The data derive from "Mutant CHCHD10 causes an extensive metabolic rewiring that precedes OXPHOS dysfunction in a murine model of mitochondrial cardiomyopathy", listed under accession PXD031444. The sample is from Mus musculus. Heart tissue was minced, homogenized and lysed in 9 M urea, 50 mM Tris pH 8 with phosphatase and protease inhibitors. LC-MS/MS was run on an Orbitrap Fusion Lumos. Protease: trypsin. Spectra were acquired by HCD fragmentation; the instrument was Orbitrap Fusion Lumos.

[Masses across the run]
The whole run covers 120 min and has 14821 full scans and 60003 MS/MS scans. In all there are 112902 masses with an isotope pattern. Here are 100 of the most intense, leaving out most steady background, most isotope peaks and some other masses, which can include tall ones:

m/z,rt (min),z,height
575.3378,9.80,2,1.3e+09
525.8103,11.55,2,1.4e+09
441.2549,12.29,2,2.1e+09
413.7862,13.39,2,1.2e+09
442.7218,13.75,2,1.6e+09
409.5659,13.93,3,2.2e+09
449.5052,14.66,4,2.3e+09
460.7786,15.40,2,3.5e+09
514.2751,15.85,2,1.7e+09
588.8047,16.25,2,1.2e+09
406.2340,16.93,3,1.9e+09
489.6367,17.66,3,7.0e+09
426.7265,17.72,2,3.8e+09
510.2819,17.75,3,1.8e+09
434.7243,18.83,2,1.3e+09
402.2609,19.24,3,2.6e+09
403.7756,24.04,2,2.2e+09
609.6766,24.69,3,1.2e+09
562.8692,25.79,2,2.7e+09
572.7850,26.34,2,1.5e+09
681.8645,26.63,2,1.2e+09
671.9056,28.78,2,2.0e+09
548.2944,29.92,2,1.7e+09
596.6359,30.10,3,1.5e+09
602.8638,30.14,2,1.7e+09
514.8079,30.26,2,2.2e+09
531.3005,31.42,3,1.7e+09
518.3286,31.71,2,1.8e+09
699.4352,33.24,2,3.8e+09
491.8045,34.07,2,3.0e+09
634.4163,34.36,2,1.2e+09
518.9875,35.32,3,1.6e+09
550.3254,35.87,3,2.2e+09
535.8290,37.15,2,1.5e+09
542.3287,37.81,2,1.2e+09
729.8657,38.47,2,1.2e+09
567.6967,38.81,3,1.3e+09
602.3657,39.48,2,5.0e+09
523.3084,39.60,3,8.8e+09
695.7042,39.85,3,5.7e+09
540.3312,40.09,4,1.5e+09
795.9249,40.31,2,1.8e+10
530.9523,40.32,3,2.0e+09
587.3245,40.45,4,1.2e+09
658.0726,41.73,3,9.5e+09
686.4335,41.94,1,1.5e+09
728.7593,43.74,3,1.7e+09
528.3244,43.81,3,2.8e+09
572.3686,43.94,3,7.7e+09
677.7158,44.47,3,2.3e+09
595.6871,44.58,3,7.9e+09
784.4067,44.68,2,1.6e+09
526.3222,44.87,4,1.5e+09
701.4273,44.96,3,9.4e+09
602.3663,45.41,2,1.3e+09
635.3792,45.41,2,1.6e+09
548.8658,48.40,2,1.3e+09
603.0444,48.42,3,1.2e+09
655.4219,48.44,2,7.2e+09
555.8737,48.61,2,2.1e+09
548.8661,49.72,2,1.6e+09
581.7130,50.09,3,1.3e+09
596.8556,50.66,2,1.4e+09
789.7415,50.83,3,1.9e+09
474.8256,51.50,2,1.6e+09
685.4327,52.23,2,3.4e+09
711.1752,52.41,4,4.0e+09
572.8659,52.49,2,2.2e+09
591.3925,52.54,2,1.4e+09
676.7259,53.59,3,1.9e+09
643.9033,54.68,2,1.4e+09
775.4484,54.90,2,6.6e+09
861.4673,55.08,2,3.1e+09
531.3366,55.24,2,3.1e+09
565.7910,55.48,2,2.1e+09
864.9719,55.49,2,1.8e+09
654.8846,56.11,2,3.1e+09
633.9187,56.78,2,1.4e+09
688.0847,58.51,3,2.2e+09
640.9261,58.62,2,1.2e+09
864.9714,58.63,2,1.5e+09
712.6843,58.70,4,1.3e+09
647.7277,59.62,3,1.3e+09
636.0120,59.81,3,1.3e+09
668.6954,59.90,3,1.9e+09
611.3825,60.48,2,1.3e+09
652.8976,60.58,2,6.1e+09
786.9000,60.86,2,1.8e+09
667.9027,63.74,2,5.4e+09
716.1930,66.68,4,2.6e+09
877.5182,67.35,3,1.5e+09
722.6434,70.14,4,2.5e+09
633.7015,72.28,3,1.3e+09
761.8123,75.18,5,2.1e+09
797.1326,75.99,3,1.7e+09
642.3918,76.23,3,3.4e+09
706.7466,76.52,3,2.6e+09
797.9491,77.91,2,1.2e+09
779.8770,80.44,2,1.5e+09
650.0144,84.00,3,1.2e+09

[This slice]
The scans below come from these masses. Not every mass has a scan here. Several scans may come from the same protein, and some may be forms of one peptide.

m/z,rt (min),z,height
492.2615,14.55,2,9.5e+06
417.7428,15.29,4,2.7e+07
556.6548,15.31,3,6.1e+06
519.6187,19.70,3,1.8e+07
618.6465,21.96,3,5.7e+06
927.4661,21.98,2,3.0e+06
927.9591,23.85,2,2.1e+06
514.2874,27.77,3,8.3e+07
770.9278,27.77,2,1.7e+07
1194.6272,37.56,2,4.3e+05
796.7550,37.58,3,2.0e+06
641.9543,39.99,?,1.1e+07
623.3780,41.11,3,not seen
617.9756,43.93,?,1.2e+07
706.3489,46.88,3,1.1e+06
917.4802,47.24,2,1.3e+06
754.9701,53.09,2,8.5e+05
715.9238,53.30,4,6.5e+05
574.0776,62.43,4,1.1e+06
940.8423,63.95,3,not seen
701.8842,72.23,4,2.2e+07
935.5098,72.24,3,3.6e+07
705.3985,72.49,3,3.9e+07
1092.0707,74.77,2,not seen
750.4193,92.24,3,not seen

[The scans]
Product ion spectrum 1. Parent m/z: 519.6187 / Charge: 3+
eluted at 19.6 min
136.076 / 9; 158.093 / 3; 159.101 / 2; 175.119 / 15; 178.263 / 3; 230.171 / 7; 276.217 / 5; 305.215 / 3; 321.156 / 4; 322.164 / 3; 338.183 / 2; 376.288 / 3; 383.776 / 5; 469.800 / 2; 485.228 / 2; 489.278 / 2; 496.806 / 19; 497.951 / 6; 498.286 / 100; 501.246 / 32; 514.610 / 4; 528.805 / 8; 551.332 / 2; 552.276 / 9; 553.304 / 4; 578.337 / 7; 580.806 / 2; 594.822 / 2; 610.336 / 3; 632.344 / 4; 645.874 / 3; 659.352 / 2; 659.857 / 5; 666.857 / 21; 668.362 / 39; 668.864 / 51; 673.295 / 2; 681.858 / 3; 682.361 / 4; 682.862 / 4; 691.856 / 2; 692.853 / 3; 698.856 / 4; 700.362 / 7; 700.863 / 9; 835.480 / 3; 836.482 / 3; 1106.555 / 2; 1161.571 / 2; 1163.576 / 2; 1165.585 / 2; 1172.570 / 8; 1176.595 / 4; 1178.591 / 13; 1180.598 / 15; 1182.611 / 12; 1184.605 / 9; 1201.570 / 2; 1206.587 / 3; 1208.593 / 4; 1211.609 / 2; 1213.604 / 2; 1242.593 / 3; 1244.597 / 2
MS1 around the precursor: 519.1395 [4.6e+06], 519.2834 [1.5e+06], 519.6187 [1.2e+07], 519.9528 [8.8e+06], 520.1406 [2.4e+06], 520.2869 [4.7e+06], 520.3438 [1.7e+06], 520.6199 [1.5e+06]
Annotated peaks: 175.119 y1, 338.183 y2, 501.246 y3, 673.295 y5, 553.304 y6^2+, 528.805 b4^2+, 610.336 b5^2+, 158.093 y1-17, 321.156 y2-17, 682.862 b6-18^2+, 498.286 precursor-64^3+, 136.076 imm(Y), 305.215 whole tag
Candidate: [+304.2071]-M[+15.9949]K[+304.2071]GDYYR
Probability: 0.99
Next best: n/a

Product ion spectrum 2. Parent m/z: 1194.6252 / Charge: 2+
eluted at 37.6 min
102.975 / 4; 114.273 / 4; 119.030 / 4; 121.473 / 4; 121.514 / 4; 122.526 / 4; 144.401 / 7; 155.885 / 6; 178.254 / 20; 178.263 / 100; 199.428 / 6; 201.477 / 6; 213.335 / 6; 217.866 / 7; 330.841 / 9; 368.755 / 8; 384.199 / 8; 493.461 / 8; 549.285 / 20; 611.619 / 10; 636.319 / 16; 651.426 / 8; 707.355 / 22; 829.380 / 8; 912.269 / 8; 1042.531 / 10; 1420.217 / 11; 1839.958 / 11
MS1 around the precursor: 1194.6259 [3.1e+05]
Annotated peaks: 1042.531 y9, 1839.958 y18, 549.285 b2, 636.319 b3, 707.355 b4
Candidate: [+304.2071]-EDSAPVTTVAAAGQVQQQQR
Probability: 0.60
Next best: n/a

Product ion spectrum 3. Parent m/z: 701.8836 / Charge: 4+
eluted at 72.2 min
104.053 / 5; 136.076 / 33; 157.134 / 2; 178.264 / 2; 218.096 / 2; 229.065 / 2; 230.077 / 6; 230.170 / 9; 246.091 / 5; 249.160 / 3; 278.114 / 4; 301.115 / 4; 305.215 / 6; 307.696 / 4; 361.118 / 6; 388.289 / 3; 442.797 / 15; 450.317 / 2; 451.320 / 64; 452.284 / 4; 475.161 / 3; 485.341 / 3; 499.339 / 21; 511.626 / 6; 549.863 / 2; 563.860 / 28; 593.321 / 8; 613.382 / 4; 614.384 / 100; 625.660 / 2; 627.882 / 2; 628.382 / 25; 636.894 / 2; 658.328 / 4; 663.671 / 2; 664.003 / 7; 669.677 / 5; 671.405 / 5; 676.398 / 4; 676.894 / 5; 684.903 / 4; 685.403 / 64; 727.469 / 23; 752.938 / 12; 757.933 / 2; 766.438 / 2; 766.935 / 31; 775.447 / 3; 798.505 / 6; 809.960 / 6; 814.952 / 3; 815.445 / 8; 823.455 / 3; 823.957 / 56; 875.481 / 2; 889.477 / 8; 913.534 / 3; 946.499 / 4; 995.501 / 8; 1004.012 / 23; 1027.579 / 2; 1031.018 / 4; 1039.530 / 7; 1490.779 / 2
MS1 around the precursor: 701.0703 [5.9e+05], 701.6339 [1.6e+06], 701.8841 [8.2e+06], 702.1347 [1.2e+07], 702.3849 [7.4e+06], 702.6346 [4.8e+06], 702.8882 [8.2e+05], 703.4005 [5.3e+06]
Annotated peaks: 451.320 y1, 614.384 y2, 307.696 y2^2+, 727.469 y3, 798.505 y4, 913.534 y5, 1027.579 y6, 452.284 b1, 442.797 b2^2+, 499.339 b3^2+, 563.860 b4^2+, 628.382 b5^2+, 685.403 b6^2+, 766.935 b7^2+, 823.957 b8^2+, 889.477 b9^2+, 946.499 b10^2+, 1004.012 b11^2+, 1039.530 b12^2+, 676.398 b6-18^2+, 676.894 b6-17^2+, 757.933 b7-18^2+, 814.952 b8-18^2+, 815.445 b8-17^2+, 995.501 b11-17^2+, 1031.018 b12-17^2+, 218.096 internal NM-28, 230.077 internal ND, 246.091 internal NM, 278.114 internal NY, 301.115 internal NDA, 361.118 internal MND, 475.161 internal NMND, 104.053 imm(M), 136.076 imm(Y), 305.215 whole tag
Candidate: [+304.2071]-FK[+304.2071]LEENYNMNDALYK[+304.2071]
Probability: 0.99
Next best: n/a

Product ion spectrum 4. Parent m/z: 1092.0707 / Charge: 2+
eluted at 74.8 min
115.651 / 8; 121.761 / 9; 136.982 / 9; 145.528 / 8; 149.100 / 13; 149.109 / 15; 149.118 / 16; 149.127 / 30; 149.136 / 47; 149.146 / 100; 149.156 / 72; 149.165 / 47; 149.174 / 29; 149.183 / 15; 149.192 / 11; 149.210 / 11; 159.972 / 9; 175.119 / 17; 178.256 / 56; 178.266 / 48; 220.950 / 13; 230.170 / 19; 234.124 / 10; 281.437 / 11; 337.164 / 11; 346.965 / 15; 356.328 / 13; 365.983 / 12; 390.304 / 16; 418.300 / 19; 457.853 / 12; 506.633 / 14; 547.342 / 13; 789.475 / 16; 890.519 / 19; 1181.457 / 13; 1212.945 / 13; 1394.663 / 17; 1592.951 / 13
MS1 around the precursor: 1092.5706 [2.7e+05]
Annotated peaks: 175.119 y1, 1394.663 y12, 418.300 b1, 547.342 b2, 789.475 b4, 890.519 b5, 390.304 a1
Candidate: [+304.2071]-LEELTLEETSISTEER
Probability: 0.80
Next best: n/a

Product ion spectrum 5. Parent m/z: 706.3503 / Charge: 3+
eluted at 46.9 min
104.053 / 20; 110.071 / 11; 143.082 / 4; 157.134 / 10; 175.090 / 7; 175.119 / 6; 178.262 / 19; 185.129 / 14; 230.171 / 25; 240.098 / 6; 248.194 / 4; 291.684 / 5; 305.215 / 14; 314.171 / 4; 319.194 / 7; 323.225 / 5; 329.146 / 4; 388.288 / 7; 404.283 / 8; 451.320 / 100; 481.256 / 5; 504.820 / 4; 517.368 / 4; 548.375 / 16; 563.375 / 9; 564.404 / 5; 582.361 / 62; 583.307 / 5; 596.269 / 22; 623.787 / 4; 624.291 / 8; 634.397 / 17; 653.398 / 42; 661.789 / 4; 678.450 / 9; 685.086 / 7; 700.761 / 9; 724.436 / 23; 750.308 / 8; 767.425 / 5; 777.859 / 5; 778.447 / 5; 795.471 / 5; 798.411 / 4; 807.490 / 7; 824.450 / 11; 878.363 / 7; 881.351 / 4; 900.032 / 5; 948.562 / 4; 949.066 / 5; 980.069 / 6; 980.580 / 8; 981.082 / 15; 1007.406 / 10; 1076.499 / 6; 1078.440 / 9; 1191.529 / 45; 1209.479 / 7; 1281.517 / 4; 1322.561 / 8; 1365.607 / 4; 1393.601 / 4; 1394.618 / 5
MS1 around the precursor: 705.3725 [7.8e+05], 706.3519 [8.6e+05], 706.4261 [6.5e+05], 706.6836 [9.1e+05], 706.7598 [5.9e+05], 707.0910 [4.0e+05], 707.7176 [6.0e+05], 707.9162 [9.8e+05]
Annotated peaks: 451.320 y1, 582.361 y2, 291.684 y2^2+, 653.398 y3, 724.436 y4, 795.471 y5, 185.129 b2, 314.171 b3, 798.411 b7, 1076.499 b9, 1191.529 b10, 596.269 b10^2+, 1322.561 b11, 661.789 b11^2+, 1393.601 b12, 778.447 y5-17, 157.134 a2, 1365.607 a12, 143.082 internal AA, 329.146 internal AEQ, 104.053 imm(M), 305.215 whole tag
Candidate: LAEQAERYDDMAAAMK[+304.2071]
Probability: 0.99
Next best: n/a

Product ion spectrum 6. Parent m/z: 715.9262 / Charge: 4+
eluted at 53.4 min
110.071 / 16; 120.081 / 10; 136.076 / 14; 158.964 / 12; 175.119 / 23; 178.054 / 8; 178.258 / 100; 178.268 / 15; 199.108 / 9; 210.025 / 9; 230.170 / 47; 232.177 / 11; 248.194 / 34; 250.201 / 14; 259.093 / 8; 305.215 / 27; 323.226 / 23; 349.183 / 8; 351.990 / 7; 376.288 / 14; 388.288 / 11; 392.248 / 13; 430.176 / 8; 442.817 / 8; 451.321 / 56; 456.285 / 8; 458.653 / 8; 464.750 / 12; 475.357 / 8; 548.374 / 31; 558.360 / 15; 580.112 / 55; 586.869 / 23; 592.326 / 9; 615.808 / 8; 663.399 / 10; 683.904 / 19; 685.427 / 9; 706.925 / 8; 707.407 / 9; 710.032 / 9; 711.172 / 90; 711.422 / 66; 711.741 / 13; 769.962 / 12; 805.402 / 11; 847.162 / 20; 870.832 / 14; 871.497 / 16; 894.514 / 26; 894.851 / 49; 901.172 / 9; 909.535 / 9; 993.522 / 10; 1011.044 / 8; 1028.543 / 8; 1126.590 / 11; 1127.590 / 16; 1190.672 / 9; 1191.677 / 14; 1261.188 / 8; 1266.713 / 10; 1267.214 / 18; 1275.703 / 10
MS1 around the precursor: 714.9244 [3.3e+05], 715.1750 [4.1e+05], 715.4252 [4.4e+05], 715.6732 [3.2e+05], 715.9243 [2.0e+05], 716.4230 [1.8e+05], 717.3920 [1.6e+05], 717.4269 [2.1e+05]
Annotated peaks: no assignments
Candidate: no peptide assigned

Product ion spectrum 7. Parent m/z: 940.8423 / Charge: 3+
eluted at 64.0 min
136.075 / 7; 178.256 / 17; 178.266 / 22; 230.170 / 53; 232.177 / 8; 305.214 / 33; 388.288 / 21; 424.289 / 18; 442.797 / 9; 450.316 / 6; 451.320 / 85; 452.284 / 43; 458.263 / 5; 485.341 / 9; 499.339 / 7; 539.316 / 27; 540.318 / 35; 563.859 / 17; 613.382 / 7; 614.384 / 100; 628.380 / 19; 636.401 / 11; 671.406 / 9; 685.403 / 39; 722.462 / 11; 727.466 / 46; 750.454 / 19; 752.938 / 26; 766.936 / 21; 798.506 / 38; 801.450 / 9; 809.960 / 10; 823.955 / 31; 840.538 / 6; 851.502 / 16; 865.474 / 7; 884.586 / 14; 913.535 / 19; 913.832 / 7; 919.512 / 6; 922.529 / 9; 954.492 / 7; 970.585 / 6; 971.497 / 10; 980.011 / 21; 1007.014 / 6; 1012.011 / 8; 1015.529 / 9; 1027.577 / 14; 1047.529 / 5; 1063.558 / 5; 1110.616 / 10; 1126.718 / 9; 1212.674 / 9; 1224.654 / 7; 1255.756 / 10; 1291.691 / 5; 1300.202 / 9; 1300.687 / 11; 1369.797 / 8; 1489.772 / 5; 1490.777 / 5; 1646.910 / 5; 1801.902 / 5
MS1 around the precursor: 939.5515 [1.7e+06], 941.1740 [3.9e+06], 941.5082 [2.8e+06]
Against scan 3, this peptide measures about 16.00 Da heavier. The peaks in common include scan 3's b7^2+, b8^2+, y1, y2, y3, y4, y5 and y6. Moved by the same mass, divided by the ion's charge: scan 3's b10^2+ to 954.492, b11^2+ to 1012.011, b12^2+ to 1047.529.
Annotated peaks: 451.320 y1, 614.384 y2, 727.466 y3, 798.506 y4, 913.535 y5, 1027.577 y6, 452.284 b1, 884.586 b2, 442.797 b2^2+, 499.339 b3^2+, 1126.718 b4, 563.859 b4^2+, 1255.756 b5, 628.380 b5^2+, 1369.797 b6, 685.403 b6^2+, 766.936 b7^2+, 1646.910 b8, 823.955 b8^2+, 954.492 b10^2+, 1012.011 b11^2+, 1047.529 b12^2+, 1110.616 y7-64, 1224.654 y8-64, 424.289 a1, 919.512 precursor-64^3+, 136.075 imm(Y), 305.214 whole tag
Candidate: [+304.2071]-FK[+304.2071]LEENYNM[+15.9949]NDALYK[+304.2071]
Probability: 0.99
Next best: n/a

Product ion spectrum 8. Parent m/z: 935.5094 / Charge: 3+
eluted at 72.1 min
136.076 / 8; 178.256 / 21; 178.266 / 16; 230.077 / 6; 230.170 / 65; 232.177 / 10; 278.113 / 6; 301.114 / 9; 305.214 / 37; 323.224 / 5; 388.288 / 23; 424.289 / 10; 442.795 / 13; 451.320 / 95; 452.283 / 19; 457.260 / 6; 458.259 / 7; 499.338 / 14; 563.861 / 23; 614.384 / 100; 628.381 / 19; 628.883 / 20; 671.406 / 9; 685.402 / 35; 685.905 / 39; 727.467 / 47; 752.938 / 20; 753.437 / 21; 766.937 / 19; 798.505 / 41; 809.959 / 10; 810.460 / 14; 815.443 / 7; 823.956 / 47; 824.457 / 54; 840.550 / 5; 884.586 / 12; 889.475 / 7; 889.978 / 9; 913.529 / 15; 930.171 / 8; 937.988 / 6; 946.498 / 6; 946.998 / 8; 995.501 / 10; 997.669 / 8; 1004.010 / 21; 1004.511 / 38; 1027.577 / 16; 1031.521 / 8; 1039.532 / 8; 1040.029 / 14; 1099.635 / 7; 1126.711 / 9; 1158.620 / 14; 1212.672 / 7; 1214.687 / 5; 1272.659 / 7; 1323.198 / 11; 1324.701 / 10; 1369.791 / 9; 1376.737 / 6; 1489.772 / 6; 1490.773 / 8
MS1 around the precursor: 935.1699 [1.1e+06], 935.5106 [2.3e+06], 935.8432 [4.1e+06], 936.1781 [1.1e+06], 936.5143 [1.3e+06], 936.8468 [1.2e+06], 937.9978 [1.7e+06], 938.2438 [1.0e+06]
The same neutral mass as scan 3, in a different charge state and at about the same time. Recurring here: that scan's b11^2+, b12^2+, y1, y2, y3, y4, y5 and y6.
Annotated peaks: 451.320 y1, 614.384 y2, 727.467 y3, 798.505 y4, 913.529 y5, 1027.577 y6, 1158.620 y7, 1272.659 y8, 452.283 b1, 884.586 b2, 442.795 b2^2+, 997.669 b3, 499.338 b3^2+, 1126.711 b4, 563.861 b4^2+, 628.381 b5^2+, 1369.791 b6, 685.402 b6^2+, 766.937 b7^2+, 823.956 b8^2+, 889.475 b9^2+, 946.498 b10^2+, 1004.010 b11^2+, 1039.532 b12^2+, 815.443 b8-17^2+, 937.988 b10-17^2+, 995.501 b11-17^2+, 424.289 a1, 230.077 internal ND, 278.113 internal NY, 301.114 internal NDA, 136.076 imm(Y), 305.214 whole tag, 628.883 b5^2+ M+1, 685.905 b6^2+ M+1, 824.457 b8^2+ M+1, 889.978 b9^2+ M+1, 946.998 b10^2+ M+1, 1004.511 b11^2+ M+1, 1040.029 b12^2+ M+1
Candidate: [+304.2071]-FK[+304.2071]LEENYNMNDALYK[+304.2071]
Probability: 0.99
Next best: n/a

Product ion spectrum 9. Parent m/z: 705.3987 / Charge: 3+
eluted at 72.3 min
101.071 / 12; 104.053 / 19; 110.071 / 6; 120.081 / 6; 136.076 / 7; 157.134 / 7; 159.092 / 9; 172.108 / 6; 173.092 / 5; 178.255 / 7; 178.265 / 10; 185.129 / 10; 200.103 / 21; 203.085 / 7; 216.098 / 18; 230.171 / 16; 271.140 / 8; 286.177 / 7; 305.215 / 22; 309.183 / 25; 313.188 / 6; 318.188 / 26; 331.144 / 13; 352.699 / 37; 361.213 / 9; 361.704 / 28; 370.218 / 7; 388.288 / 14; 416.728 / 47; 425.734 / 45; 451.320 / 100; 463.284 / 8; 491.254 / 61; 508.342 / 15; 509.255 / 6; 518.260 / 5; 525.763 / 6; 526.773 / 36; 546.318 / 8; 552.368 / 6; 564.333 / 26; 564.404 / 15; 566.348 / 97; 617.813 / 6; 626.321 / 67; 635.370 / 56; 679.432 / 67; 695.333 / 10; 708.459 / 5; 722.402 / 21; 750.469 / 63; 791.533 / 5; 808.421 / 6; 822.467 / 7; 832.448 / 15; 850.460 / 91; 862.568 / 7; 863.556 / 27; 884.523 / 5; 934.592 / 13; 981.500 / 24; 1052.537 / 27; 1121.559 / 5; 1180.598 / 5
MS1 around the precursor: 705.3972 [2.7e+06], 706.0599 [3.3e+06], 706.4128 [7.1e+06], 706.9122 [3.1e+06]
Annotated peaks: 451.320 y1, 566.348 y2, 679.432 y3, 750.469 y4, 863.556 y5, 934.592 y6, 463.284 b2, 564.333 b3, 635.370 b4, 722.402 b5, 850.460 b6, 981.500 b7, 1052.537 b8, 1180.598 b9, 546.318 b3-18, 832.448 b6-18, 822.467 a6, 157.134 internal AL-28, 172.108 internal AQ-28, 173.092 internal TA, 185.129 internal AL, 200.103 internal AQ, 203.085 internal MA, 216.098 internal SQ, 271.140 internal AQA, 313.188 internal QAL, 331.144 internal QMA, 101.071 imm(Q), 104.053 imm(M), 305.215 whole tag
Candidate: [+304.2071]-GTTASQMAQALALDK[+304.2071]
Probability: 0.99
Next best: n/a
Probable second peptide in the scan: [+304.2071]-C[+57.0215]TELNQAWTSLGK[+304.2071] (3+), giving 508.342 y2, 695.333 b3, 708.459 y4, 808.421 b4, 1121.559 b7

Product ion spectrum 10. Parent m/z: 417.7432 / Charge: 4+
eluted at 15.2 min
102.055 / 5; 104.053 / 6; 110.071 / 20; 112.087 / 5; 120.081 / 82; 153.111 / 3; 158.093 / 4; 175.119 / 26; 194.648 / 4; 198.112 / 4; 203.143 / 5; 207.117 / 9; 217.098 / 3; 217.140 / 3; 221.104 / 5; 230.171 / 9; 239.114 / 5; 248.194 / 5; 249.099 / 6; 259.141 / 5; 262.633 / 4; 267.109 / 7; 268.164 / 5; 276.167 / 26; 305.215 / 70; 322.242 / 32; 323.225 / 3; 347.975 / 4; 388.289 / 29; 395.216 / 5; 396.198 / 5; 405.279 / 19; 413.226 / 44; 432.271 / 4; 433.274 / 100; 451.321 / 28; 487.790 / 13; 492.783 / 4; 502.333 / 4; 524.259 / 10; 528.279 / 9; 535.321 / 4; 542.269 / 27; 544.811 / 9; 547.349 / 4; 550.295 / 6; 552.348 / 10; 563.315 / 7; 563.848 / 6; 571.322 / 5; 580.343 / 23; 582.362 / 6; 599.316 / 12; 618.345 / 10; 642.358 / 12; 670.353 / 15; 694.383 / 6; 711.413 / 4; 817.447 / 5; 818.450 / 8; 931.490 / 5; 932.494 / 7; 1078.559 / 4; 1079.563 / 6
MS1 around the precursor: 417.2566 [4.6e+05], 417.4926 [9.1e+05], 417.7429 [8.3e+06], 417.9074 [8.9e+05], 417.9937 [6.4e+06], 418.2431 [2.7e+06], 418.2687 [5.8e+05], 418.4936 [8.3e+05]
Annotated peaks: 175.119 y1, 276.167 y2, 413.226 y3, 207.117 y3^2+, 542.269 y4, 487.790 y5^2+, 544.811 y6^2+, 618.345 y7^2+, 433.274 b1, 580.343 b2, 694.383 b3, 563.848 b4^2+, 158.093 y1-17, 259.141 y2-17, 395.216 y3-18, 396.198 y3-17, 198.112 y3-18^2+, 524.259 y4-18, 262.633 y4-18^2+, 563.315 b2-17, 405.279 a1, 552.348 a2, 221.104 internal HT-18, 239.114 internal HT, 249.099 internal EH-18, 267.109 internal EH, 547.349 internal NK[+304.2071], 102.055 imm(E), 110.071 imm(H), 112.087 imm(R-17), 120.081 imm(F), 305.215 whole tag
Candidate: [+304.2071]-QFNK[+304.2071]EHTR
Probability: 0.99
Next best: n/a

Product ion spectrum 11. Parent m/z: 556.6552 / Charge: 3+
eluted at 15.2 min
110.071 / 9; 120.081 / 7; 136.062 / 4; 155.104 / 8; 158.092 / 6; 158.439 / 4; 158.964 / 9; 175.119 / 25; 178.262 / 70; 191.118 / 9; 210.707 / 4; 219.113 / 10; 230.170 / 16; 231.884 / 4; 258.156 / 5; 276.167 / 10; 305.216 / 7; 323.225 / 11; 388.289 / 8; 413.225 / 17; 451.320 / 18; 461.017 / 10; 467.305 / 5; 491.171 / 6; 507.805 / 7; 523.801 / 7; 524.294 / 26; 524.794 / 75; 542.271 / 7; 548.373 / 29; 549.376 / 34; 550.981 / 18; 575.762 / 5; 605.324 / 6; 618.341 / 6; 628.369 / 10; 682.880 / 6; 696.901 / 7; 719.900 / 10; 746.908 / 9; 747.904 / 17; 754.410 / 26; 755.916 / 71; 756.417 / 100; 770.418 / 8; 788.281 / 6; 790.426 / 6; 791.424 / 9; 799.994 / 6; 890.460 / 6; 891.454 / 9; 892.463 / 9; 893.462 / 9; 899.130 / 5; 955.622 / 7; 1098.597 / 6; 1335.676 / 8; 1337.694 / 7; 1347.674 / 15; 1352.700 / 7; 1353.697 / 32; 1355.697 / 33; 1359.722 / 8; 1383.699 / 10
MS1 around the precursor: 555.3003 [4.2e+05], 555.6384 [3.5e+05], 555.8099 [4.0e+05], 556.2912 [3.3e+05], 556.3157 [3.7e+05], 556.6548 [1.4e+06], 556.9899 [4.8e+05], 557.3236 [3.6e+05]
The same neutral mass as scan 10, in a different charge state and at about the same time. Recurring here: scan 10's y1, y2, y3, y4 and y7^2+.
Annotated peaks: 175.119 y1, 276.167 y2, 413.225 y3, 542.271 y4, 618.341 y7^2+, 628.369 b5^2+, 696.901 b6^2+, 158.092 y1-17, 258.156 y2-18, 550.981 precursor-17^3+, 110.071 imm(H), 120.081 imm(F), 305.216 whole tag
Candidate: [+304.2071]-QFNK[+304.2071]EHTR
Probability: 0.90
Next best: n/a

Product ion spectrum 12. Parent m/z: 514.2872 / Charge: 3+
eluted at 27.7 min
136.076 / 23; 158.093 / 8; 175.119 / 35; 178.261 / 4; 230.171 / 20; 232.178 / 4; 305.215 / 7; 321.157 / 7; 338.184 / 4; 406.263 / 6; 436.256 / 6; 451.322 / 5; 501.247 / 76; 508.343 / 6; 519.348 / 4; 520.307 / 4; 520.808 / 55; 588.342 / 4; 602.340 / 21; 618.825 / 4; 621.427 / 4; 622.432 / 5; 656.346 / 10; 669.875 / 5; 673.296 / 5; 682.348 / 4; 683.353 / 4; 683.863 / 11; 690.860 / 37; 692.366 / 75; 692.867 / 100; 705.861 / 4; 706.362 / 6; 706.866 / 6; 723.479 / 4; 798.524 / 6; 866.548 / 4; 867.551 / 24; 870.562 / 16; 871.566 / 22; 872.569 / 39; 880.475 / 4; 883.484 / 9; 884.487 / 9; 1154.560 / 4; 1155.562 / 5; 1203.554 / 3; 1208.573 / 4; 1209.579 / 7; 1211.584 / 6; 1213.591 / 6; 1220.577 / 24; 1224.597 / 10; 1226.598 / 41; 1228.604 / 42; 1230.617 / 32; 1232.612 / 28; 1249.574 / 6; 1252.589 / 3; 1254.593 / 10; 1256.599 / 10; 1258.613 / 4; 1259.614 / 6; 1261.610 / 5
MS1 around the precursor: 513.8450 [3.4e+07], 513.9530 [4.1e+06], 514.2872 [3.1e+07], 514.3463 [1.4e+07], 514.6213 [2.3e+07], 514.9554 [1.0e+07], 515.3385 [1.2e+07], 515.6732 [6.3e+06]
Compared with scan 1, this peptide measures about 15.99 Da lighter. Shared peaks include scan 1's y1, y2, y3 and y5. Shifted by that mass, divided by the ion's charge: that scan's b4^2+ to 520.808, b5^2+ to 602.340.
Annotated peaks: 175.119 y1, 338.184 y2, 501.247 y3, 673.296 y5, 436.256 b1, 520.808 b4^2+, 602.340 b5^2+, 158.093 y1-17, 321.157 y2-17, 136.076 imm(Y), 305.215 whole tag
Candidate: [+304.2071]-MK[+304.2071]GDYYR
Probability: 0.99
Next best: n/a

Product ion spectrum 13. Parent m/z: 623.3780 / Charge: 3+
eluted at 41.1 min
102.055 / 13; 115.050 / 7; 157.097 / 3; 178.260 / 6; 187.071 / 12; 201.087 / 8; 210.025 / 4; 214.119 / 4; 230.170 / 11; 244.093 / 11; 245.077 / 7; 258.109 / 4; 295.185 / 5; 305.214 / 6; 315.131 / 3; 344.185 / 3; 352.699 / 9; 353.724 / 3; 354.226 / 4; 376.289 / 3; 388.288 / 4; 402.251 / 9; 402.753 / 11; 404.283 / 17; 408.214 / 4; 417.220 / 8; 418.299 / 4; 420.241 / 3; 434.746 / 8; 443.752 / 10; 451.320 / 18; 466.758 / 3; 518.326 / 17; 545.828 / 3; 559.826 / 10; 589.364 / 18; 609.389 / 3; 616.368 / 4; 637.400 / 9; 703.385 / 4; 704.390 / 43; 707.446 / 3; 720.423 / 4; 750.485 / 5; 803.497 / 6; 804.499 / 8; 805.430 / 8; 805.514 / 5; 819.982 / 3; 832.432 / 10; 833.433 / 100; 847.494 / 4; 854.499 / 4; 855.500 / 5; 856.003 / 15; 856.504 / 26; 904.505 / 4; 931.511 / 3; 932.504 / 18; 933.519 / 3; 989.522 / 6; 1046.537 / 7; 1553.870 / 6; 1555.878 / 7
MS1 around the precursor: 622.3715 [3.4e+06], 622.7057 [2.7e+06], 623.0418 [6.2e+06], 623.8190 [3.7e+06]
Annotated peaks: 451.320 y1, 637.400 y2, 750.485 y3, 420.241 b1, 559.826 b4^2+, 616.368 b5^2+, 102.055 imm(E), 305.214 whole tag
Candidate: [+304.2071]-DK[+304.2071]EHLWK[+304.2071]
Probability: 0.90
Next best: n/a

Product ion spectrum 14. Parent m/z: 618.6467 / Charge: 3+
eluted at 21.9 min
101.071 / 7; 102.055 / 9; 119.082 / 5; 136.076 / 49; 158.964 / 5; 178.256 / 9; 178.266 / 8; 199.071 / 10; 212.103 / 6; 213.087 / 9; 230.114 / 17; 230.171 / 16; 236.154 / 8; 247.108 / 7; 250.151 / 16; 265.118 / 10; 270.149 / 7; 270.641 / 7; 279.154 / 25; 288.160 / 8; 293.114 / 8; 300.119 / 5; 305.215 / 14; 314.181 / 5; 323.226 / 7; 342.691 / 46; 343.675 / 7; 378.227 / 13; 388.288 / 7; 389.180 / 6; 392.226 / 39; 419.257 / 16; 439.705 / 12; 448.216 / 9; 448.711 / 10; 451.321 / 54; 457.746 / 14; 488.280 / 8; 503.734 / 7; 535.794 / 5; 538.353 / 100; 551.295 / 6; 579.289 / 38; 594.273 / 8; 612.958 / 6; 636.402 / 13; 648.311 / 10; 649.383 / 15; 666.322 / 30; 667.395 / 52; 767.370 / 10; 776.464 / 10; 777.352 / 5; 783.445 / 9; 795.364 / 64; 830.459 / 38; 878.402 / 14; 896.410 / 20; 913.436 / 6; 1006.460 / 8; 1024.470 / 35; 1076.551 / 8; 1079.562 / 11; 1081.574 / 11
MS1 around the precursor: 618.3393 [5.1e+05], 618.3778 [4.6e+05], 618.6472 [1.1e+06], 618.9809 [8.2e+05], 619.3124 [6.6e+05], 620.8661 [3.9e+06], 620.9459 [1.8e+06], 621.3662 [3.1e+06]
Annotated peaks: 451.321 y1, 538.353 y2, 667.395 y3, 830.459 y4, 419.257 b1, 579.289 b2, 666.322 b3, 795.364 b4, 896.410 b5, 1024.470 b6, 649.383 y3-18, 648.311 b3-18, 777.352 b4-18, 878.402 b5-18, 1006.460 b6-18, 551.295 a2, 767.370 a4, 212.103 internal TQ-18, 230.114 internal TQ, 265.118 internal YE-28, 293.114 internal YE, 101.071 imm(Q), 102.055 imm(E), 136.076 imm(Y), 305.215 whole tag
Candidate: [+304.2071]-NC[+57.0215]SETQYESK[+304.2071]
Probability: 0.99
Next best: n/a

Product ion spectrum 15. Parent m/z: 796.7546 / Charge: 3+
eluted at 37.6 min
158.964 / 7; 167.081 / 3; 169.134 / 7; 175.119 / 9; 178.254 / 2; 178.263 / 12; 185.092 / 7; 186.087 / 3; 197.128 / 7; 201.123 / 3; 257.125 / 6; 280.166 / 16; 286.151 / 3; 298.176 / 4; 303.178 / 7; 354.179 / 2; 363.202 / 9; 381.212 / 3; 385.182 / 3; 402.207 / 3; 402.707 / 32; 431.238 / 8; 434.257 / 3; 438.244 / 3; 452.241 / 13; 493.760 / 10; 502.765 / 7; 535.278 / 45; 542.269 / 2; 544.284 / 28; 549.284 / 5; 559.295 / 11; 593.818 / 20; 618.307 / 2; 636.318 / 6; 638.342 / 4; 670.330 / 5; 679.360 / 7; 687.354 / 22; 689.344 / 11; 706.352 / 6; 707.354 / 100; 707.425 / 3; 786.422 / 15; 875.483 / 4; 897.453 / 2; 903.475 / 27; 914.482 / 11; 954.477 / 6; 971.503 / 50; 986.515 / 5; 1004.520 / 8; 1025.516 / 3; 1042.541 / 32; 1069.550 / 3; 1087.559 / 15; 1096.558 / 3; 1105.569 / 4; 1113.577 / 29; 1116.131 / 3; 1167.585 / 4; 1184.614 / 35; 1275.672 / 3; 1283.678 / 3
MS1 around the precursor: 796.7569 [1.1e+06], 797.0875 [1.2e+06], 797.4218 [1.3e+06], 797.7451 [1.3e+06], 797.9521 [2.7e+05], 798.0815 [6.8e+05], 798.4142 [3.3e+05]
Annotated peaks: 175.119 y1, 303.178 y2, 431.238 y3, 559.295 y4, 687.354 y5, 786.422 y6, 914.482 y7, 971.503 y8, 1042.541 y9, 1113.577 y10, 1184.614 y11, 1283.678 y12, 434.257 b1, 549.284 b2, 636.318 b3, 707.354 b4, 903.475 b6, 1004.520 b7, 1105.569 b8, 1275.672 b10, 286.151 y2-17, 542.269 y4-17, 670.330 y5-17, 897.453 y7-17, 954.477 y8-17, 1025.516 y9-17, 1096.558 y10-17, 1167.585 y11-17, 618.307 b3-18, 689.344 b4-18, 986.515 b7-18, 1087.559 b8-18, 679.360 a4, 875.483 a6, 169.134 internal PV-28, 186.087 internal GQ, 197.128 internal PV, 201.123 internal VT, 257.125 internal QQ, 280.166 internal PVT-18, 298.176 internal PVT, 385.182 internal QQQ
Candidate: [+304.2071]-EDSAPVTTVAAAGQVQQQQR
Probability: 0.99
Next best: n/a

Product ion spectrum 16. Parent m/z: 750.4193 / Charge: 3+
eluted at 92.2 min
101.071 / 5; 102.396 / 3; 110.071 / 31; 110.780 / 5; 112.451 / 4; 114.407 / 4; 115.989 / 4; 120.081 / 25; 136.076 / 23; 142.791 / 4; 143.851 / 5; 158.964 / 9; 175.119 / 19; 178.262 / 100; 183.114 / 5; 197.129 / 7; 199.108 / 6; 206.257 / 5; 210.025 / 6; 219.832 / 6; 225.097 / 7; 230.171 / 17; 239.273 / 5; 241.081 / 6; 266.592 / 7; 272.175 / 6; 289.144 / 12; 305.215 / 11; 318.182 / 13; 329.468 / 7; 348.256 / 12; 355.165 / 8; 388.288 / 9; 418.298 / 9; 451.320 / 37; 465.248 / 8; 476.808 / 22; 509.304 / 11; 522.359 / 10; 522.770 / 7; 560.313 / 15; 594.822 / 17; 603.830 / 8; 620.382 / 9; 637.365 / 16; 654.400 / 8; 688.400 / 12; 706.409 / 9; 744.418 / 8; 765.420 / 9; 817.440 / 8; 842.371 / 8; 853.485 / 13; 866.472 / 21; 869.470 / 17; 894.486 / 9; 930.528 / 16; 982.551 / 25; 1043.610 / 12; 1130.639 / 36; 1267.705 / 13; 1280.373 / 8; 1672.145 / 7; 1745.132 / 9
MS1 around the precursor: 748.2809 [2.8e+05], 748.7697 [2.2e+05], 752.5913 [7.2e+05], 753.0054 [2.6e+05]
Annotated peaks: 175.119 y1, 688.400 y6, 817.440 y7, 930.528 y8, 1043.610 y9, 1130.639 y10, 1267.705 y11, 706.409 b4, 869.470 b5, 982.551 b6, 560.313 b7^2+, 603.830 b8^2+, 594.822 b8-18^2+, 744.418 precursor-18^3+, 101.071 imm(Q), 110.071 imm(H), 136.076 imm(Y), 305.215 whole tag
Candidate: [+304.2071]-VQSSYLHSLLETGELLR
Probability: 0.99
Next best: n/a

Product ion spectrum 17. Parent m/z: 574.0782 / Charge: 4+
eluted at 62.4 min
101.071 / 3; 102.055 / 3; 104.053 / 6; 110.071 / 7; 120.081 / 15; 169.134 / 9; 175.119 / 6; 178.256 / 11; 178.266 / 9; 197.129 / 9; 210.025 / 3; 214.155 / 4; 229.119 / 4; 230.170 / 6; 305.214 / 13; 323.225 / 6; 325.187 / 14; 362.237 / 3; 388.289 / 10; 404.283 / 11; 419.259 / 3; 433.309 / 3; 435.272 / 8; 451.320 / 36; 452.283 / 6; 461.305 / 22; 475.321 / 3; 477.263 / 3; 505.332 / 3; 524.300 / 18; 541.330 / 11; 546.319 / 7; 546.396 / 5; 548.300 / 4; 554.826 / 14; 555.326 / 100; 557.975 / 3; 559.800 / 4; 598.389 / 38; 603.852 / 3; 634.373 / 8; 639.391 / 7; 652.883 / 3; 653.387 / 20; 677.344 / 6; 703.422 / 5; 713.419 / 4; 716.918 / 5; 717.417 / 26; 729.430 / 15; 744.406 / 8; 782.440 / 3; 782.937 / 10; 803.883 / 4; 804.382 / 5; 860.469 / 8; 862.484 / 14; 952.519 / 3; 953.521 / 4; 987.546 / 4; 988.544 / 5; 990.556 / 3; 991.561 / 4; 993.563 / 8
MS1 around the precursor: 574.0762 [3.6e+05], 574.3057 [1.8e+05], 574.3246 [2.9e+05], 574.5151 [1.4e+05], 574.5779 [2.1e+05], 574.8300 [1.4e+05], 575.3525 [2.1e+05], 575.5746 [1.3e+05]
Annotated peaks: 451.320 y1, 598.389 y2, 729.430 y3, 860.469 y4, 419.259 b1, 548.300 b2, 677.344 b3, 555.326 b4^2+, 603.852 b5^2+, 653.387 b6^2+, 717.417 b7^2+, 782.937 b8^2+, 433.309 y1-18, 546.319 b4-18^2+, 169.134 internal PV-28, 197.129 internal PV, 325.187 internal PVQ, 101.071 imm(Q), 102.055 imm(E), 104.053 imm(M), 120.081 imm(F), 305.214 whole tag
Candidate: [+304.2071]-NEEK[+304.2071]PVQMMFK[+304.2071]
Probability: 0.99
Next best: n/a

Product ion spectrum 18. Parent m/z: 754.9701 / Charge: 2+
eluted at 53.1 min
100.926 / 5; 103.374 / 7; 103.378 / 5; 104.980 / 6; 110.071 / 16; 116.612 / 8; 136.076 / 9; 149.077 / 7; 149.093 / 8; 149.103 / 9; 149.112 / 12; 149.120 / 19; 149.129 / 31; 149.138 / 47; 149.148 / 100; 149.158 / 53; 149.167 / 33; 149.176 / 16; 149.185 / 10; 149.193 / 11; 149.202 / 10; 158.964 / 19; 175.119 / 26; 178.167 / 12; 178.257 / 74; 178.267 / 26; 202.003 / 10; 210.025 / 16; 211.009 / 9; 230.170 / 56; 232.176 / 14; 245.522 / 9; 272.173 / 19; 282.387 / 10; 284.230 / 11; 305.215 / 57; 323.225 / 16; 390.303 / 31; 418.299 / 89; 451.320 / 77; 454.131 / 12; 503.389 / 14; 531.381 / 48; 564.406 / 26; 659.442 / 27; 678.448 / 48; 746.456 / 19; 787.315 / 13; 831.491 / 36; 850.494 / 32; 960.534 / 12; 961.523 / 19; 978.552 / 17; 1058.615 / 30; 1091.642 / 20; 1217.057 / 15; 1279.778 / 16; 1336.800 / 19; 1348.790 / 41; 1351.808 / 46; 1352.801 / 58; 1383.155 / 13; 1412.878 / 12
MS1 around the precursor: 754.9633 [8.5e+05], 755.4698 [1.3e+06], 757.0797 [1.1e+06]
Annotated peaks: 451.320 y1, 564.406 y2, 678.448 y3, 850.494 y5, 978.552 y6, 1091.642 y7, 418.299 b1, 531.381 b2, 659.442 b3, 831.491 b5, 1058.615 b7, 960.534 y6-18, 961.523 y6-17, 390.303 a1, 503.389 a2, 746.456 precursor-17^2+, 305.215 whole tag
Candidate: [+304.2071]-LIQGDNLK[+304.2071]
Probability: 0.99
Next best: n/a

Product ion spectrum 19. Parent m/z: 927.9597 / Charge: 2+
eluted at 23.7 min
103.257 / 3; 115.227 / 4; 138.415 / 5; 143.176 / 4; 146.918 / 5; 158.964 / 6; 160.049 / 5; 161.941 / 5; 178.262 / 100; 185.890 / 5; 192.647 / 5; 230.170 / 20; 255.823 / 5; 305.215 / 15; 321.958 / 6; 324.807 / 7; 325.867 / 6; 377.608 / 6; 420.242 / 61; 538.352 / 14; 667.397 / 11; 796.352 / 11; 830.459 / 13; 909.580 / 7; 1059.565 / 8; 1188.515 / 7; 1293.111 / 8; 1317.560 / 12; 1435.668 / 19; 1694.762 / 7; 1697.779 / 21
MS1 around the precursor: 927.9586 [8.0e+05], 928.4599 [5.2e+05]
Compared with scan 14, this peptide measures about 0.99 Da heavier. Recurring here: scan 14's y2, y3 and y4. Shifted by that mass: scan 14's b1 to 420.242, b4 to 796.352.
Annotated peaks: 538.352 y2, 667.397 y3, 830.459 y4, 1059.565 y6, 1435.668 y9, 420.242 b1, 796.352 b4, 1188.515 b7, 1317.560 b8, 305.215 whole tag
Candidate: [+304.2071]-N[+0.9840]C[+57.0215]SETQYESK[+304.2071]
Probability: 0.99
Next best: n/a

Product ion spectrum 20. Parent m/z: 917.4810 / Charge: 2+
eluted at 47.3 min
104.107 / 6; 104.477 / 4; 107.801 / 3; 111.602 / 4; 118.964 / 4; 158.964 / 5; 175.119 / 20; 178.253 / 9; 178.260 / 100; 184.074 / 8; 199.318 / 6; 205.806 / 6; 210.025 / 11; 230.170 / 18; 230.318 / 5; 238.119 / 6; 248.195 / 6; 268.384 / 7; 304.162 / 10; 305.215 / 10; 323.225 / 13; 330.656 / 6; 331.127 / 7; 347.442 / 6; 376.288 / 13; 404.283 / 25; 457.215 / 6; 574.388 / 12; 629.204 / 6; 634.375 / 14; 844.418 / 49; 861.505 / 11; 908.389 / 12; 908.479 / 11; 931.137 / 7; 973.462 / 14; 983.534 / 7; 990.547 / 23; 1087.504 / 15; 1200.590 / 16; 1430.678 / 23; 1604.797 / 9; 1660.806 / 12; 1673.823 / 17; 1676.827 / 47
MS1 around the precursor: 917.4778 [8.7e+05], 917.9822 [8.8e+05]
Annotated peaks: 175.119 y1, 304.162 y2, 844.418 y7, 973.462 y8, 1087.504 y9, 1200.590 y10, 1430.678 y12, 404.283 b1, 634.375 b3, 861.505 b5, 990.547 b6, 376.288 a1, 908.479 precursor-18^2+, 331.127 internal SNE, 305.215 whole tag
Candidate: [+304.2071]-VTELNEPLSNEER
Probability: 0.99
Next best: n/a

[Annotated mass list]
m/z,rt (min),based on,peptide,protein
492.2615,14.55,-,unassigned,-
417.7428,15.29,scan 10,[+304.2071]-QFNK[+304.2071]EHTR,Serpinb6
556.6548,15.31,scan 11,[+304.2071]-QFNK[+304.2071]EHTR,Serpinb6
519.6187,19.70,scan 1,[+304.2071]-M[+15.9949]K[+304.2071]GDYYR,Ywhag (or a close relative)
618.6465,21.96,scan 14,[+304.2071]-NC[+57.0215]SETQYESK[+304.2071],Ywhag
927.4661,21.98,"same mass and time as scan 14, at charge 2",[+304.2071]-NC[+57.0215]SETQYESK[+304.2071],Ywhag
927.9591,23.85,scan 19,[+304.2071]-N[+0.9840]C[+57.0215]SETQYESK[+304.2071],Ywhag
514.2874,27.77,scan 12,[+304.2071]-MK[+304.2071]GDYYR,Ywhag (or a close relative)
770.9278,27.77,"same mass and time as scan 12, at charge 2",[+304.2071]-MK[+304.2071]GDYYR,Ywhag (or a close relative)
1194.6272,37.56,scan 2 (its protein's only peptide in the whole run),[+304.2071]-EDSAPVTTVAAAGQVQQQQR (uncertain),"Ppp1r14c, if the peptide is right (rests on one peptide)"
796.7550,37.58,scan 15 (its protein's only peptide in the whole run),[+304.2071]-EDSAPVTTVAAAGQVQQQQR,Ppp1r14c (rests on one peptide)
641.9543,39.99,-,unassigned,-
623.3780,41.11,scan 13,[+304.2071]-DK[+304.2071]EHLWK[+304.2071],Por
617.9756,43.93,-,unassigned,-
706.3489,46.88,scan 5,LAEQAERYDDMAAAMK[+304.2071],Ywhag (or a close relative)
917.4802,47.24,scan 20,[+304.2071]-VTELNEPLSNEER,Ywhag
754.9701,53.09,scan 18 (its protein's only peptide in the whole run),[+304.2071]-LIQGDNLK[+304.2071],Gbp3 (rests on one peptide)
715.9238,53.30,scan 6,unassigned,-
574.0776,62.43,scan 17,[+304.2071]-NEEK[+304.2071]PVQMMFK[+304.2071],Serpinb6
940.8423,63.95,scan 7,[+304.2071]-FK[+304.2071]LEENYNM[+15.9949]NDALYK[+304.2071],Serpinb6
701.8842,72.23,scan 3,[+304.2071]-FK[+304.2071]LEENYNMNDALYK[+304.2071],Serpinb6
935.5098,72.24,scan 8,[+304.2071]-FK[+304.2071]LEENYNMNDALYK[+304.2071],Serpinb6
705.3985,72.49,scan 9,[+304.2071]-GTTASQMAQALALDK[+304.2071],Serpinb6
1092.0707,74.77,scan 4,[+304.2071]-LEELTLEETSISTEER (uncertain),"Naa25, if the peptide is right"
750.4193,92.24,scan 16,[+304.2071]-VQSSYLHSLLETGELLR,Naa25

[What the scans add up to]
- Scans 1, 5, 12, 14, 19 and 20: 4 peptides of 14-3-3 protein gamma (Ywhag, P61982). These scans cover residues 13-28, 30-42, 111-120 and 126-132 of its 247 residues. 2 of the peptides could also come from a close relative.
- Scans 3, 7, 8, 9, 10, 11 and 17: 4 peptides of Serpin B6 (Serpinb6, Q60854). These scans cover residues 47-61, 178-185, 194-204 and 276-290 of its 378 residues.